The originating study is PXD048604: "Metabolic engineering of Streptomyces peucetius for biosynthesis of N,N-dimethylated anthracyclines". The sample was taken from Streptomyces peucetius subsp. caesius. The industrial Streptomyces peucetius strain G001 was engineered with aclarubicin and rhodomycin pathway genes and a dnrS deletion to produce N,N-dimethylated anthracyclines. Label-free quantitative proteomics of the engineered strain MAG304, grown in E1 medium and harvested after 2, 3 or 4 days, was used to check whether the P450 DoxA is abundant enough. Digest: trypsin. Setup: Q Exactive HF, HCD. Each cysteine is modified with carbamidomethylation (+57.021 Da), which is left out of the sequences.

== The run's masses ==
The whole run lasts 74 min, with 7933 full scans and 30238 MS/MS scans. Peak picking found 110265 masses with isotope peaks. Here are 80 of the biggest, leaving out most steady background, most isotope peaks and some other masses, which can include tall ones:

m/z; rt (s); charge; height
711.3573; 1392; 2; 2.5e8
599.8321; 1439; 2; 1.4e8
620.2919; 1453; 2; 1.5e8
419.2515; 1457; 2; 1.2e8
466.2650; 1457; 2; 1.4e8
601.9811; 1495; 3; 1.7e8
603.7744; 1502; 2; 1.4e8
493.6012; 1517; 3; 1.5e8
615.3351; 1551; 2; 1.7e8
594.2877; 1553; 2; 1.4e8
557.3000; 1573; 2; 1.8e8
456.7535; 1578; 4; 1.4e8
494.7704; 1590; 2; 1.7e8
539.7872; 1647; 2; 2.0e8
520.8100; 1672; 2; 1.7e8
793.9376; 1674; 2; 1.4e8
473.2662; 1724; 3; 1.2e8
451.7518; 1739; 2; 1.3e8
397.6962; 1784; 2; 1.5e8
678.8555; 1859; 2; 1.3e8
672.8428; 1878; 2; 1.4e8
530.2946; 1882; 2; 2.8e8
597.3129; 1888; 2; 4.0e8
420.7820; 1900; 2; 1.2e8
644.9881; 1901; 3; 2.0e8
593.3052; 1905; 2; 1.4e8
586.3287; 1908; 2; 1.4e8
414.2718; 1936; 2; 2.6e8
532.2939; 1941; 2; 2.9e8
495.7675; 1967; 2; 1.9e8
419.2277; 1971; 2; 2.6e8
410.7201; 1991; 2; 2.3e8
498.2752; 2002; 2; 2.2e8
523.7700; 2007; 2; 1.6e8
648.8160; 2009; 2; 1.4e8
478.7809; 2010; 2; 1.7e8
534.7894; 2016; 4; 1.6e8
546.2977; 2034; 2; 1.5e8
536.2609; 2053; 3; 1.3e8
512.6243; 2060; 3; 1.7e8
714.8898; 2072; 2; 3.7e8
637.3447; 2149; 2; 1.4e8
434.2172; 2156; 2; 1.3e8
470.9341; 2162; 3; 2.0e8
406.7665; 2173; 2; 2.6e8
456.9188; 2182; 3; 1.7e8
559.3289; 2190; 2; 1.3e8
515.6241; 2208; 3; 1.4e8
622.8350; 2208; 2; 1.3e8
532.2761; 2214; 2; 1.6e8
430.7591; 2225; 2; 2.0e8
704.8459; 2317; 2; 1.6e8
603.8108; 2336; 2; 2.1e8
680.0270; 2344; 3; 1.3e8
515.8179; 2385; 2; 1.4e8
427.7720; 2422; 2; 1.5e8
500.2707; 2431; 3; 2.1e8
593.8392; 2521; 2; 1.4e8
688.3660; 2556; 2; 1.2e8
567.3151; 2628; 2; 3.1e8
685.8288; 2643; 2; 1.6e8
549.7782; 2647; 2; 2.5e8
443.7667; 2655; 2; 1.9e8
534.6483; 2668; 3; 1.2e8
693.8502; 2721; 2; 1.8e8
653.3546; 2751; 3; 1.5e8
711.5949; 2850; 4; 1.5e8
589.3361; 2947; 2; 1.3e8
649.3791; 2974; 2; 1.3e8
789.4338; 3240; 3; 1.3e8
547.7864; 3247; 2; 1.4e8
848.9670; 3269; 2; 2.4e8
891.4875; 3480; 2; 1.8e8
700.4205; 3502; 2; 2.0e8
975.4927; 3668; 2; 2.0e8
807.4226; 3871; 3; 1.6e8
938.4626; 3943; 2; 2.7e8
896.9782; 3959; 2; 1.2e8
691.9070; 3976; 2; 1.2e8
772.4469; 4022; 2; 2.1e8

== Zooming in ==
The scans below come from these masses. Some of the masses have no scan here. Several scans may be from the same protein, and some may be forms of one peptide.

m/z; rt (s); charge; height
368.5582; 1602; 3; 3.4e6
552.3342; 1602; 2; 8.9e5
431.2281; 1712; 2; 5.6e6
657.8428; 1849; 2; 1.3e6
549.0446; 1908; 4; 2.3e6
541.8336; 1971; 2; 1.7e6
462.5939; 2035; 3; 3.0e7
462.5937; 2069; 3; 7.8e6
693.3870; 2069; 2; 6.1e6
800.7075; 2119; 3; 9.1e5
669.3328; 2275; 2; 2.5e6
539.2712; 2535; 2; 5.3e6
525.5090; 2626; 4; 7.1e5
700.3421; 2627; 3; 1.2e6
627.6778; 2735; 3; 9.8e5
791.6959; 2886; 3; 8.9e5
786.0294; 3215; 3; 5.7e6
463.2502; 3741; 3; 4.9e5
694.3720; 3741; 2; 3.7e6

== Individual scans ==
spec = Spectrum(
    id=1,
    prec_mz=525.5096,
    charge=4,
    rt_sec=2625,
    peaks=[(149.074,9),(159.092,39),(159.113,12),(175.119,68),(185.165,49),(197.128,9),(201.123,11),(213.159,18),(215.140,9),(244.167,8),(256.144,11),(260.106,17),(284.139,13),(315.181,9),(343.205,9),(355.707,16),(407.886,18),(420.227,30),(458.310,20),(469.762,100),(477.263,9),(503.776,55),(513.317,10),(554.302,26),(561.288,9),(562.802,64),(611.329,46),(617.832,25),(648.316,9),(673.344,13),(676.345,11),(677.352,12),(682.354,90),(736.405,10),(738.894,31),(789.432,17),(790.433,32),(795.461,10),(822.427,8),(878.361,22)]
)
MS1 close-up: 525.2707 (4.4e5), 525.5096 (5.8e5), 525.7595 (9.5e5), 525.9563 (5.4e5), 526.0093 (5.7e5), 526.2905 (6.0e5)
Annotated peaks:
175.119 → y1 +R
343.205 → y3 +PA
554.302 → y5 +PN
355.707 → y6++ +R
420.227 → y7++ +E
469.762 → y8++ +V
562.802 → y9++ +W
611.329 → y10++ +P
407.886 → y10+++
315.181 → b2 +KW
648.316 → b5 +FGE
878.361 → b7 +DD
822.427 → y7-NH3
256.144 → int PW-CO
284.139 → int PW
159.092 → imm W
Putative IDs: {"KWFGEDDPWVERPNPAR": "99%"}

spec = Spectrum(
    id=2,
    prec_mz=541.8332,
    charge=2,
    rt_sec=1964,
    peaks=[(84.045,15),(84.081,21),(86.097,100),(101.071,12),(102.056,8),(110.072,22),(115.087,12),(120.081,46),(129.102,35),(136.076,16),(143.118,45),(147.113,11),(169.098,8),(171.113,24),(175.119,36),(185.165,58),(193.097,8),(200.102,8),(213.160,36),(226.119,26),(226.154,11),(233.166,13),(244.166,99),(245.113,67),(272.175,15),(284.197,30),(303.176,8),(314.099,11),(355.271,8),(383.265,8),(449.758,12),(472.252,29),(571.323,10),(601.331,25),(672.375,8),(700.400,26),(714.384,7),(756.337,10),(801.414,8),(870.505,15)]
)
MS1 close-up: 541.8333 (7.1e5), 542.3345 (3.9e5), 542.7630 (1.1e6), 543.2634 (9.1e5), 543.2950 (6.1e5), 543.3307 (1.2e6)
Annotated peaks:
147.113 → y1 +K
601.331 → y7
700.400 → y8 +V
870.505 → y10 +AV
213.160 → b2 +VI
284.197 → b3 +A
383.265 → b4 +V
129.102 → y1-H2O
185.165 → a2
355.271 → a4
200.102 → int AAG
84.081 → imm K-NH3
86.097 → imm L/I
Putative IDs: {"VIAVVGPTAAGK": "90%"}
Source protein: tRNA dimethylallyltransferase (miaA, A0ABY6ICX5)

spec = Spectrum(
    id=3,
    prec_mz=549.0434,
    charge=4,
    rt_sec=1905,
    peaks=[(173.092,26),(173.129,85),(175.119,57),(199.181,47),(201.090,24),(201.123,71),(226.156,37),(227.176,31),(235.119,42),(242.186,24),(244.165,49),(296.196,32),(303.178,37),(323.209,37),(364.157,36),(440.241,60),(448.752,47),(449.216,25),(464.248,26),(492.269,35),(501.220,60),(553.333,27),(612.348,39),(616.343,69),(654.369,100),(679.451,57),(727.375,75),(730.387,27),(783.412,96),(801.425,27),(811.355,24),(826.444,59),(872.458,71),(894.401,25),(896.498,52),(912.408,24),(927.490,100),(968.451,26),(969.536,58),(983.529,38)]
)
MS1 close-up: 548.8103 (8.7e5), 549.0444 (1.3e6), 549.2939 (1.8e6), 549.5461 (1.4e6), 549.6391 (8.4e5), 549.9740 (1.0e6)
Annotated peaks: none made
Putative IDs: not identified

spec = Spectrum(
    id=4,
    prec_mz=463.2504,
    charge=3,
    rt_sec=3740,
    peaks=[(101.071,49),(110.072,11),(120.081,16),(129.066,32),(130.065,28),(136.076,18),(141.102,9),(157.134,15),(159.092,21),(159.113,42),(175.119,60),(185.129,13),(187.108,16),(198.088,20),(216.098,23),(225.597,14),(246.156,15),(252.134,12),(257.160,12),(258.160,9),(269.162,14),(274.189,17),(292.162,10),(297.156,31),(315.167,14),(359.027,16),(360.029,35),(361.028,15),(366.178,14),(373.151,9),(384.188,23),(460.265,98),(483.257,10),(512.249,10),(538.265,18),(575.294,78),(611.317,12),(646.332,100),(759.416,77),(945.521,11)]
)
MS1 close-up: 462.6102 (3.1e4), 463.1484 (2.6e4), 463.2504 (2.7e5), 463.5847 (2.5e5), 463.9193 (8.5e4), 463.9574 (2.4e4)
Annotated peaks:
175.119 → y1 +R
274.189 → y2 +V
460.265 → y3 +W
575.294 → y4 +D
646.332 → y5 +A
759.416 → y6 +L
945.521 → y8 +SV
129.066 → b2 +GA
216.098 → b3 +S
315.167 → b4 +V
257.160 → y2-NH3
198.088 → b3-H2O
297.156 → b4-H2O
512.249 → b6-H2O
611.317 → b7-H2O
101.071 → a2
157.134 → int LA-CO
159.113 → int SV-CO
185.129 → int LA
187.108 → int SV
373.151 → int ADW
159.092 → imm W
Putative IDs: {"GASVQSVLADWVR": "99%"}
Source protein: Transcription antitermination protein NusB (nusB, A0ABY6I481)

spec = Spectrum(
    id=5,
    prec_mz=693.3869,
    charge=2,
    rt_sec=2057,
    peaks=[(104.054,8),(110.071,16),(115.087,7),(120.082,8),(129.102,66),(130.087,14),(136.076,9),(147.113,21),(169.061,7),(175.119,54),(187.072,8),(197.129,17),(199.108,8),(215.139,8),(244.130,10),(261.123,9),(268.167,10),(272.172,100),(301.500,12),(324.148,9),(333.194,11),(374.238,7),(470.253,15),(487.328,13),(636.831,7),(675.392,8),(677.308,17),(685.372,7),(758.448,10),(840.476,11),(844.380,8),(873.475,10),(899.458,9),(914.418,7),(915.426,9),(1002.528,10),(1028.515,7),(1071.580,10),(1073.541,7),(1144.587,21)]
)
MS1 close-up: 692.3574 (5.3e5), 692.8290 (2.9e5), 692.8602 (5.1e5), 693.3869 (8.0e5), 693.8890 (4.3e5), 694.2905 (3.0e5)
Annotated peaks:
147.113 → y1 +K
374.238 → y4 +GAV
487.328 → y5 +L
758.448 → y8 +GVD
873.475 → y9 +N(+0.98)
1002.528 → y10 +E
1073.541 → y11 +A
1144.587 → y12 +A
899.458 → b9
129.102 → y1-H2O
130.087 → y1-NH3
Putative IDs: {"KLAAEN(+0.98)GVDLGAVK": "98%"}

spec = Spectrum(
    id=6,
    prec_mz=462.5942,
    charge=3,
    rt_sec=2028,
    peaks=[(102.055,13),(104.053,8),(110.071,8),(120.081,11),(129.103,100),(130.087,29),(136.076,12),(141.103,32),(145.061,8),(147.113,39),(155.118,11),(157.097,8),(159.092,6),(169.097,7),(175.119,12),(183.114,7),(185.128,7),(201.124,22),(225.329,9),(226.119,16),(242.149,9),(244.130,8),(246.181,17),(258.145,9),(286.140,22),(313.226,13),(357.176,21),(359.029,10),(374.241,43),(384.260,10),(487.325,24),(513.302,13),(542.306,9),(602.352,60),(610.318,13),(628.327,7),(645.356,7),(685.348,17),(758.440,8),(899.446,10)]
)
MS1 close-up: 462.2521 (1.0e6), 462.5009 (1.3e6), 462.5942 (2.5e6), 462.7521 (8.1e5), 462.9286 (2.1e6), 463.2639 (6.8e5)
Same neutral mass as scan 5, in a different charge state and at about the same time. The peaks in common include that scan's b9, y1, y4, y5 and y8.
Annotated peaks:
147.113 → y1 +K
246.181 → y2 +V
374.241 → y4 +GA
487.325 → y5 +L
602.352 → y6 +D
758.440 → y8 +GV
313.226 → b3 +KLA
384.260 → b4 +A
513.302 → b5 +E
628.327 → b6 +N(+0.98)
685.348 → b7 +G
899.446 → b9 +VD
129.103 → y1-H2O
130.087 → y1-NH3
610.318 → b6-H2O
157.097 → int GV
185.128 → int LA
242.149 → int LGA
286.140 → int DLG
357.176 → int DLGA
102.055 → imm E
Putative IDs: {"KLAAEN(+0.98)GVDLGAVK": "99%"}

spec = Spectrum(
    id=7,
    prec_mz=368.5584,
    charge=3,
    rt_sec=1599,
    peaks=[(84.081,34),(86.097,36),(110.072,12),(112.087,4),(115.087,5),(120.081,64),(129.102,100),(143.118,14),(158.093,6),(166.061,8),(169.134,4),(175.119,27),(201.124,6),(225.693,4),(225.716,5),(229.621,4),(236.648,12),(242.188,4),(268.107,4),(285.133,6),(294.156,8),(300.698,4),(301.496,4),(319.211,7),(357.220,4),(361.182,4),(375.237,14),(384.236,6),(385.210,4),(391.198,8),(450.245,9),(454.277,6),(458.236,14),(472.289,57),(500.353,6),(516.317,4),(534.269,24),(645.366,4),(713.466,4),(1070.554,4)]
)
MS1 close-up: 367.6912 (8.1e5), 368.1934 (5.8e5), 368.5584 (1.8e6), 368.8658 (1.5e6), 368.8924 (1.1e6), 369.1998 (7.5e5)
Annotated peaks:
175.119 → y1 +R
375.237 → y3 +SL
472.289 → y4 +P
236.648 → y4++
300.698 → y5++ +K
713.466 → y6 +L
391.198 → b3 +FKD
158.093 → y1-NH3
357.220 → y3-H2O
454.277 → y4-H2O
201.124 → int SL
242.188 → int LK
84.081 → imm K-NH3
86.097 → imm L/I
112.087 → imm R-NH3
120.081 → imm F
Putative IDs: {"FKDLKPSLR": "98%"}
Source protein: Transcription antitermination protein NusB (nusB, A0ABY6I481)

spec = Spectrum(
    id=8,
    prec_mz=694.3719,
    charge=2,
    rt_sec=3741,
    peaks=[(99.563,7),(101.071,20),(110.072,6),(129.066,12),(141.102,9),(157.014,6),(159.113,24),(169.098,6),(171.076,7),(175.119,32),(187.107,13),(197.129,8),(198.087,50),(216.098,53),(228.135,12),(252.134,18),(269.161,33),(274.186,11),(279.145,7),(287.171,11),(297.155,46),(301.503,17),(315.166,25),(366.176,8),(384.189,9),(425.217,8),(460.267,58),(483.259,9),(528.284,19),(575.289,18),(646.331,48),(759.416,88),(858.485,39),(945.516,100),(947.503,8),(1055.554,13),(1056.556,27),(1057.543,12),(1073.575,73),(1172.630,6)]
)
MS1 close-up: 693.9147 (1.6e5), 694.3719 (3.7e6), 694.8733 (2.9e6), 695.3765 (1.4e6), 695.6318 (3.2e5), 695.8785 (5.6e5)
The same neutral mass as scan 4, in a different charge state and at about the same time. Shared peaks include scan 4's b4, y1, y2, y3, y4, y5, y6 and y8.
Annotated peaks:
175.119 → y1 +R
274.186 → y2 +V
460.267 → y3 +W
575.289 → y4 +D
646.331 → y5 +A
759.416 → y6 +L
858.485 → y7 +V
945.516 → y8 +S
1073.575 → y9 +Q
129.066 → b2 +GA
216.098 → b3 +S
315.166 → b4 +V
1056.556 → y9-NH3
528.284 → y9-H2O++
198.087 → b3-H2O
297.155 → b4-H2O
425.217 → b5-H2O
101.071 → a2
287.171 → a4
159.113 → int SV-CO
169.098 → int SV-H2O
187.107 → int SV
228.135 → int VQ
Putative IDs: {"GASVQSVLADWVR": "99%"}
Source protein: Transcription antitermination protein NusB (nusB, A0ABY6I481)

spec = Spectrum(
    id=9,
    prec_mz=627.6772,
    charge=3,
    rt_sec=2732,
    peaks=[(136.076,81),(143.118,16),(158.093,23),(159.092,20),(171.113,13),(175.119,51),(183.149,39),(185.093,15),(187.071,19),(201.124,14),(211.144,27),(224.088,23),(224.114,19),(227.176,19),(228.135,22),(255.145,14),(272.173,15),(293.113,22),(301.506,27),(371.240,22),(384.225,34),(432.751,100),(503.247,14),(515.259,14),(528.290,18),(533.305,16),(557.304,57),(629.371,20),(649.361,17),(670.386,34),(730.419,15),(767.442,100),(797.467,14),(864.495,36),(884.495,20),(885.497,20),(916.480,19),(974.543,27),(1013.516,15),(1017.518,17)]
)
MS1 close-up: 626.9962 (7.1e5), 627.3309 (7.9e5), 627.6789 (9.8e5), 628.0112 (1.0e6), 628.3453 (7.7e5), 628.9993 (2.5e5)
Annotated peaks:
175.119 → y1 +R
272.173 → y2 +P
371.240 → y3 +V
557.304 → y5 +GE
670.386 → y6 +L
767.442 → y7 +P
384.225 → y7++
864.495 → y8 +P
432.751 → y8++
730.419 → b6
916.480 → b8 +GE
1017.518 → b9 +T
158.093 → y1-NH3
255.145 → y2-NH3
143.118 → int LG-CO
171.113 → int LG
183.149 → int PL-CO
187.071 → int GE
211.144 → int PL
293.113 → int YE
503.247 → int PLYE
136.076 → imm Y
Putative IDs: {"KPLYEVGETPPLGEVPR": "99%"}

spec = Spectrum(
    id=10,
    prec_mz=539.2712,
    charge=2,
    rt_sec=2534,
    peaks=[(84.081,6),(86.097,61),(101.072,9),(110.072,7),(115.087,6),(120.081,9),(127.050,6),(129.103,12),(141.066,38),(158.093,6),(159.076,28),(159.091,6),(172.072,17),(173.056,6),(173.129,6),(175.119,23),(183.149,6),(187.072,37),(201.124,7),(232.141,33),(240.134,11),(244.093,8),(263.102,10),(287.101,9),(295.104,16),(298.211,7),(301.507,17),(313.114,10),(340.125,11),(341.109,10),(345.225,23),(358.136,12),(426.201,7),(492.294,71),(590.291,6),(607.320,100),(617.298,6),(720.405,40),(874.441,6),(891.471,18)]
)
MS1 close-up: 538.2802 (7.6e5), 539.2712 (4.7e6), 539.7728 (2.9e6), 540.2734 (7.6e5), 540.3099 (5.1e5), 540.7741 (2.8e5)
Annotated peaks:
175.119 → y1 +R
232.141 → y2 +G
345.225 → y3 +L
492.294 → y4 +F
607.320 → y5 +D
720.405 → y6 +I
891.471 → y8 +GN
187.072 → b2 +AD
244.093 → b3 +G
358.136 → b4 +N
158.093 → y1-NH3
590.291 → y5-NH3
874.441 → y8-NH3
340.125 → b4-H2O
341.109 → b4-NH3
159.076 → a2
172.072 → int GN
173.056 → int DG
263.102 → int DF
287.101 → int DGN
86.097 → imm L/I
120.081 → imm F
Putative IDs: {"ADGNIDFLGR": "99%"}

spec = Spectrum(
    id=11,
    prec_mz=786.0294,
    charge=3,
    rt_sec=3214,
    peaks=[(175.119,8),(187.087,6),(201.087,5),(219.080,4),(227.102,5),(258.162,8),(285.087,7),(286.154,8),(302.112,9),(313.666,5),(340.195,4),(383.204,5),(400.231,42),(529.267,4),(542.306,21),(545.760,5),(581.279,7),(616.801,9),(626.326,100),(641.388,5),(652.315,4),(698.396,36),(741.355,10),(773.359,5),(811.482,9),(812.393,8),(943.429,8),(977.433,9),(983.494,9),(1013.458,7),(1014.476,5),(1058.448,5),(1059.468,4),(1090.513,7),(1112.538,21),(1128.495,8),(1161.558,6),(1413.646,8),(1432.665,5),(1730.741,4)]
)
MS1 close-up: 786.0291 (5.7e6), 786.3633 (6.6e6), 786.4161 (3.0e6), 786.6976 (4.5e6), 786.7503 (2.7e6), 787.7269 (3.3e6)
Annotated peaks:
175.119 → y1 +R
400.231 → y4 +PAG
529.267 → y5 +E
626.326 → y6 +P
313.666 → y6++
741.355 → y7 +D
812.393 → y8 +A
943.429 → y9 +M
1058.448 → y10 +D
286.154 → b2 +VW
773.359 → b6
983.494 → b8 +PL
1112.538 → b9 +E
1413.646 → b11 +WD
1730.741 → b14 +MAD
383.204 → y4-NH3
258.162 → a2
227.102 → int PE
302.112 → int WD
Putative IDs: {"VWDERSPLEWDMADPEPAGR": "99%"}

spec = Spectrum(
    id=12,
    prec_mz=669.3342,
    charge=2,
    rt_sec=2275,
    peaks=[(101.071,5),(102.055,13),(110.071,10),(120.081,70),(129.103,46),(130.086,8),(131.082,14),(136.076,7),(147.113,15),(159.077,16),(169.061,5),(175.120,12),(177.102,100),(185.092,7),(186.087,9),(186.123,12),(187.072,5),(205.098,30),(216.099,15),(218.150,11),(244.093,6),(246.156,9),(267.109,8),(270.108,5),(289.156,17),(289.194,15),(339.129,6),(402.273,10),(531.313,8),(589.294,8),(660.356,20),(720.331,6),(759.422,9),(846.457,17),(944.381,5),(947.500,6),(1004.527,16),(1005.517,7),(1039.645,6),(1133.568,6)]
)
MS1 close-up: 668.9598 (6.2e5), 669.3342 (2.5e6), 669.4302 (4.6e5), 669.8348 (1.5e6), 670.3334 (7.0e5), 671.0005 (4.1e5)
Annotated peaks:
147.113 → y1 +K
218.150 → y2 +A
402.273 → y4 +IA
531.313 → y5 +E
660.356 → y6 +E
759.422 → y7 +V
846.457 → y8 +S
947.500 → y9 +T
1004.527 → y10 +G
1133.568 → y11 +E
205.098 → b2 +GF
129.103 → y1-H2O
130.086 → y1-NH3
177.102 → a2
131.082 → int GT-CO
159.077 → int GT
169.061 → int EG-H2O
187.072 → int EG
102.055 → imm E
120.081 → imm F
Putative IDs: {"GFEGTSVEEIAAK": "99%"}
Source protein: TetR/AcrR family transcriptional regulator (OGH68_14495, A0ABY6I6E8)

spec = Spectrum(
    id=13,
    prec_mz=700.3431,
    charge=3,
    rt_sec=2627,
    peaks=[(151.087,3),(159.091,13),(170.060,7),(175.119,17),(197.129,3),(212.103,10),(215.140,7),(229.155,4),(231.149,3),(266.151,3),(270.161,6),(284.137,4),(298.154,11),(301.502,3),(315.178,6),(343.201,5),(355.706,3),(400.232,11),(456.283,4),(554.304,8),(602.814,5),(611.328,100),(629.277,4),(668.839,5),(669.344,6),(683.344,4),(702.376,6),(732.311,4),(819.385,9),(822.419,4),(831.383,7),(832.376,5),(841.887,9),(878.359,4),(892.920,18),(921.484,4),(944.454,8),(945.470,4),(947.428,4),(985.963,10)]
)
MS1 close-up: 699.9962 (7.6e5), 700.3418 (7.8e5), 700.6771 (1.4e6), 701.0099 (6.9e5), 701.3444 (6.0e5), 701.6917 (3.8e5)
Same neutral mass as scan 1, at another charge and at about the same time. Recurring here: scan 1's b2, b7, y1, y5, y6++ and y10++.
Annotated peaks:
175.119 → y1 +R
554.304 → y5
355.706 → y6++ +R
611.328 → y10++
668.839 → y11++ +D
819.385 → y14++ +GED
892.920 → y15++ +F
985.963 → y16++ +W
315.178 → b2 +KW
878.359 → b7
822.419 → y7-NH3
921.484 → y8-NH3
602.814 → y10-NH3++
298.154 → b2-NH3
212.103 → int PN
284.137 → int PW
159.091 → imm W
669.344 → y11++ M+1
Putative IDs: {"KWFGEDDPWVERPNPAR": "99%"}

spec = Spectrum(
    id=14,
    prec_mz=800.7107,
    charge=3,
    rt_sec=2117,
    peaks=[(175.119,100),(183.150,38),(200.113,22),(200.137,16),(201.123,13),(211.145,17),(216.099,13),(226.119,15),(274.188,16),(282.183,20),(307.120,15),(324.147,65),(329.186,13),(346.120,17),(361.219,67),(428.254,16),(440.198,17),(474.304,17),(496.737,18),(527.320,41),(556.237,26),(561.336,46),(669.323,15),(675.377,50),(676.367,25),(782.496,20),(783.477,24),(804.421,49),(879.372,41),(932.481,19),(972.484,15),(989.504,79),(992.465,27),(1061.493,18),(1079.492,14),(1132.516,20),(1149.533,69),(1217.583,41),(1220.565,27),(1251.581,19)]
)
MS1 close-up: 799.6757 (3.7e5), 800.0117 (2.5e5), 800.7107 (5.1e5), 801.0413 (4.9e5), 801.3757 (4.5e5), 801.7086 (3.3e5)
Annotated peaks:
175.119 → y1 +R
274.188 → y2 +V
361.219 → y3 +S
474.304 → y4 +I
561.336 → y5 +S
675.377 → y6 +N
804.421 → y7 +E
932.481 → y8 +Q
989.504 → y9 +G
1149.533 → y10 +C
1220.565 → y11 +A
324.147 → b2 +WH
879.372 → b7
992.465 → b8 +L
496.737 → b8++
1079.492 → b9 +S
1251.581 → b11 +TA
329.186 → y6-H2O++
972.484 → y9-NH3
1132.516 → y10-NH3
201.123 → int LS
216.099 → int NT
226.119 → int PQ
346.120 → int CGQ
556.237 → int PQNTD
669.323 → int PQNTDL
Putative IDs: {"WHPQNTDLSTACGQENSISVR": "99%"}

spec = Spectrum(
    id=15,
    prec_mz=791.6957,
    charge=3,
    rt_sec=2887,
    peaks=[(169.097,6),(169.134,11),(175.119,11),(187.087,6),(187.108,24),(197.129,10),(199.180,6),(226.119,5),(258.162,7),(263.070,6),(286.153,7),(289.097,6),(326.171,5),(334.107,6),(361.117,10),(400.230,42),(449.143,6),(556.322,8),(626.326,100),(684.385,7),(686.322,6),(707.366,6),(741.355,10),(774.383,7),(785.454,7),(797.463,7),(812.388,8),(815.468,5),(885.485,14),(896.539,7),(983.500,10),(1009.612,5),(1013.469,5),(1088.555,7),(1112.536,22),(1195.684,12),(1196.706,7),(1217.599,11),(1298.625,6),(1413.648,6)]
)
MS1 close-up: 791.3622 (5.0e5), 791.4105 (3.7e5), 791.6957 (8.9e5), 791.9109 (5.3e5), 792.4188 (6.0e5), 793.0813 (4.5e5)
Annotated peaks:
175.119 → y1 +R
400.230 → y4 +PAG
626.326 → y6 +PE
741.355 → y7 +D
812.388 → y8 +A
286.153 → b2 +VW
686.322 → b5 +DER
983.500 → b8 +SPL
1112.536 → b9 +E
1298.625 → b10 +W
1413.648 → b11 +D
258.162 → a2
169.097 → int PA
226.119 → int PAG
263.070 → int DM(+15.99)
334.107 → int DM(+15.99)A
Putative IDs: {"VWDERSPLEWDM(+15.99)ADPEPAGR selected as M+1": "99%"}

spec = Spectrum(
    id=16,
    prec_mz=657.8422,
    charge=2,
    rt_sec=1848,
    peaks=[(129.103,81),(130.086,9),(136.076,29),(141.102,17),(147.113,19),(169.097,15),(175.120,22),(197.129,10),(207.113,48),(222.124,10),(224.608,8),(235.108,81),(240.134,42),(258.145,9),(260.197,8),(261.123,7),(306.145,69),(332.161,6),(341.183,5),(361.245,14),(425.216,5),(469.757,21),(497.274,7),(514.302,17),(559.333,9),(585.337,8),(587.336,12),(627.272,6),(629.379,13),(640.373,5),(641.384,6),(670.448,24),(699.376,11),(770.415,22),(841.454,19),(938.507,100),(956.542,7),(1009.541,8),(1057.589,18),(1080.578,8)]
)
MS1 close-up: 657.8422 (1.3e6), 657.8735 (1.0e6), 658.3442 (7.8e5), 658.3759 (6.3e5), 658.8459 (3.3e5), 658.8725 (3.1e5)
Annotated peaks:
175.120 → y1 +R
514.302 → y4 +PLE
585.337 → y5 +A
699.376 → y6 +N
770.415 → y7 +A
841.454 → y8 +A
938.507 → y9 +P
469.757 → y9++
1009.541 → y10 +A
1080.578 → y11 +A
235.108 → b2 +AY
306.145 → b3 +A
497.274 → y4-NH3
341.183 → y6-H2O++
207.113 → a2
141.102 → int AP-CO
169.097 → int AP
240.134 → int AAP
425.216 → int PAANA
136.076 → imm Y
Putative IDs: {"AYAAPAANAPLER": "99%"}

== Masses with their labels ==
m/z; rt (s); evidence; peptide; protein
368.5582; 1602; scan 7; FKDLKPSLR; nusB
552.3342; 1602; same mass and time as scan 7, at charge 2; FKDLKPSLR; nusB
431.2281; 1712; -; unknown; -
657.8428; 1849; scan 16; AYAAPAANAPLER; -
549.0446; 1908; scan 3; unknown; -
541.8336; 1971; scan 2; VIAVVGPTAAGK; miaA
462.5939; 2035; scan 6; KLAAEN(+0.98)GVDLGAVK; -
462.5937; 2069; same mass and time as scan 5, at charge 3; KLAAEN(+0.98)GVDLGAVK; -
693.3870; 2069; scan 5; KLAAEN(+0.98)GVDLGAVK; -
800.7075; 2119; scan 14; WHPQNTDLSTACGQENSISVR; -
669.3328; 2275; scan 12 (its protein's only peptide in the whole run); GFEGTSVEEIAAK; TetR/AcrR family transcriptional regulator (A0ABY6I6E8) (rests on one peptide)
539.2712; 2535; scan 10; ADGNIDFLGR; -
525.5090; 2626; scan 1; KWFGEDDPWVERPNPAR; -
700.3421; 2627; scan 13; KWFGEDDPWVERPNPAR; -
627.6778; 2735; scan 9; KPLYEVGETPPLGEVPR; -
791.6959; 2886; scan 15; VWDERSPLEWDM(+15.99)ADPEPAGR selected as M+1; -
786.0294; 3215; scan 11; VWDERSPLEWDMADPEPAGR; -
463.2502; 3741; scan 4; GASVQSVLADWVR; nusB
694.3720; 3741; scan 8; GASVQSVLADWVR; nusB

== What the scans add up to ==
- Scans 4, 7 and 8: 2 peptides of Transcription antitermination protein NusB (nusB, A0ABY6I481). These scans cover residues 22-34 and 132-140 of its 142 residues.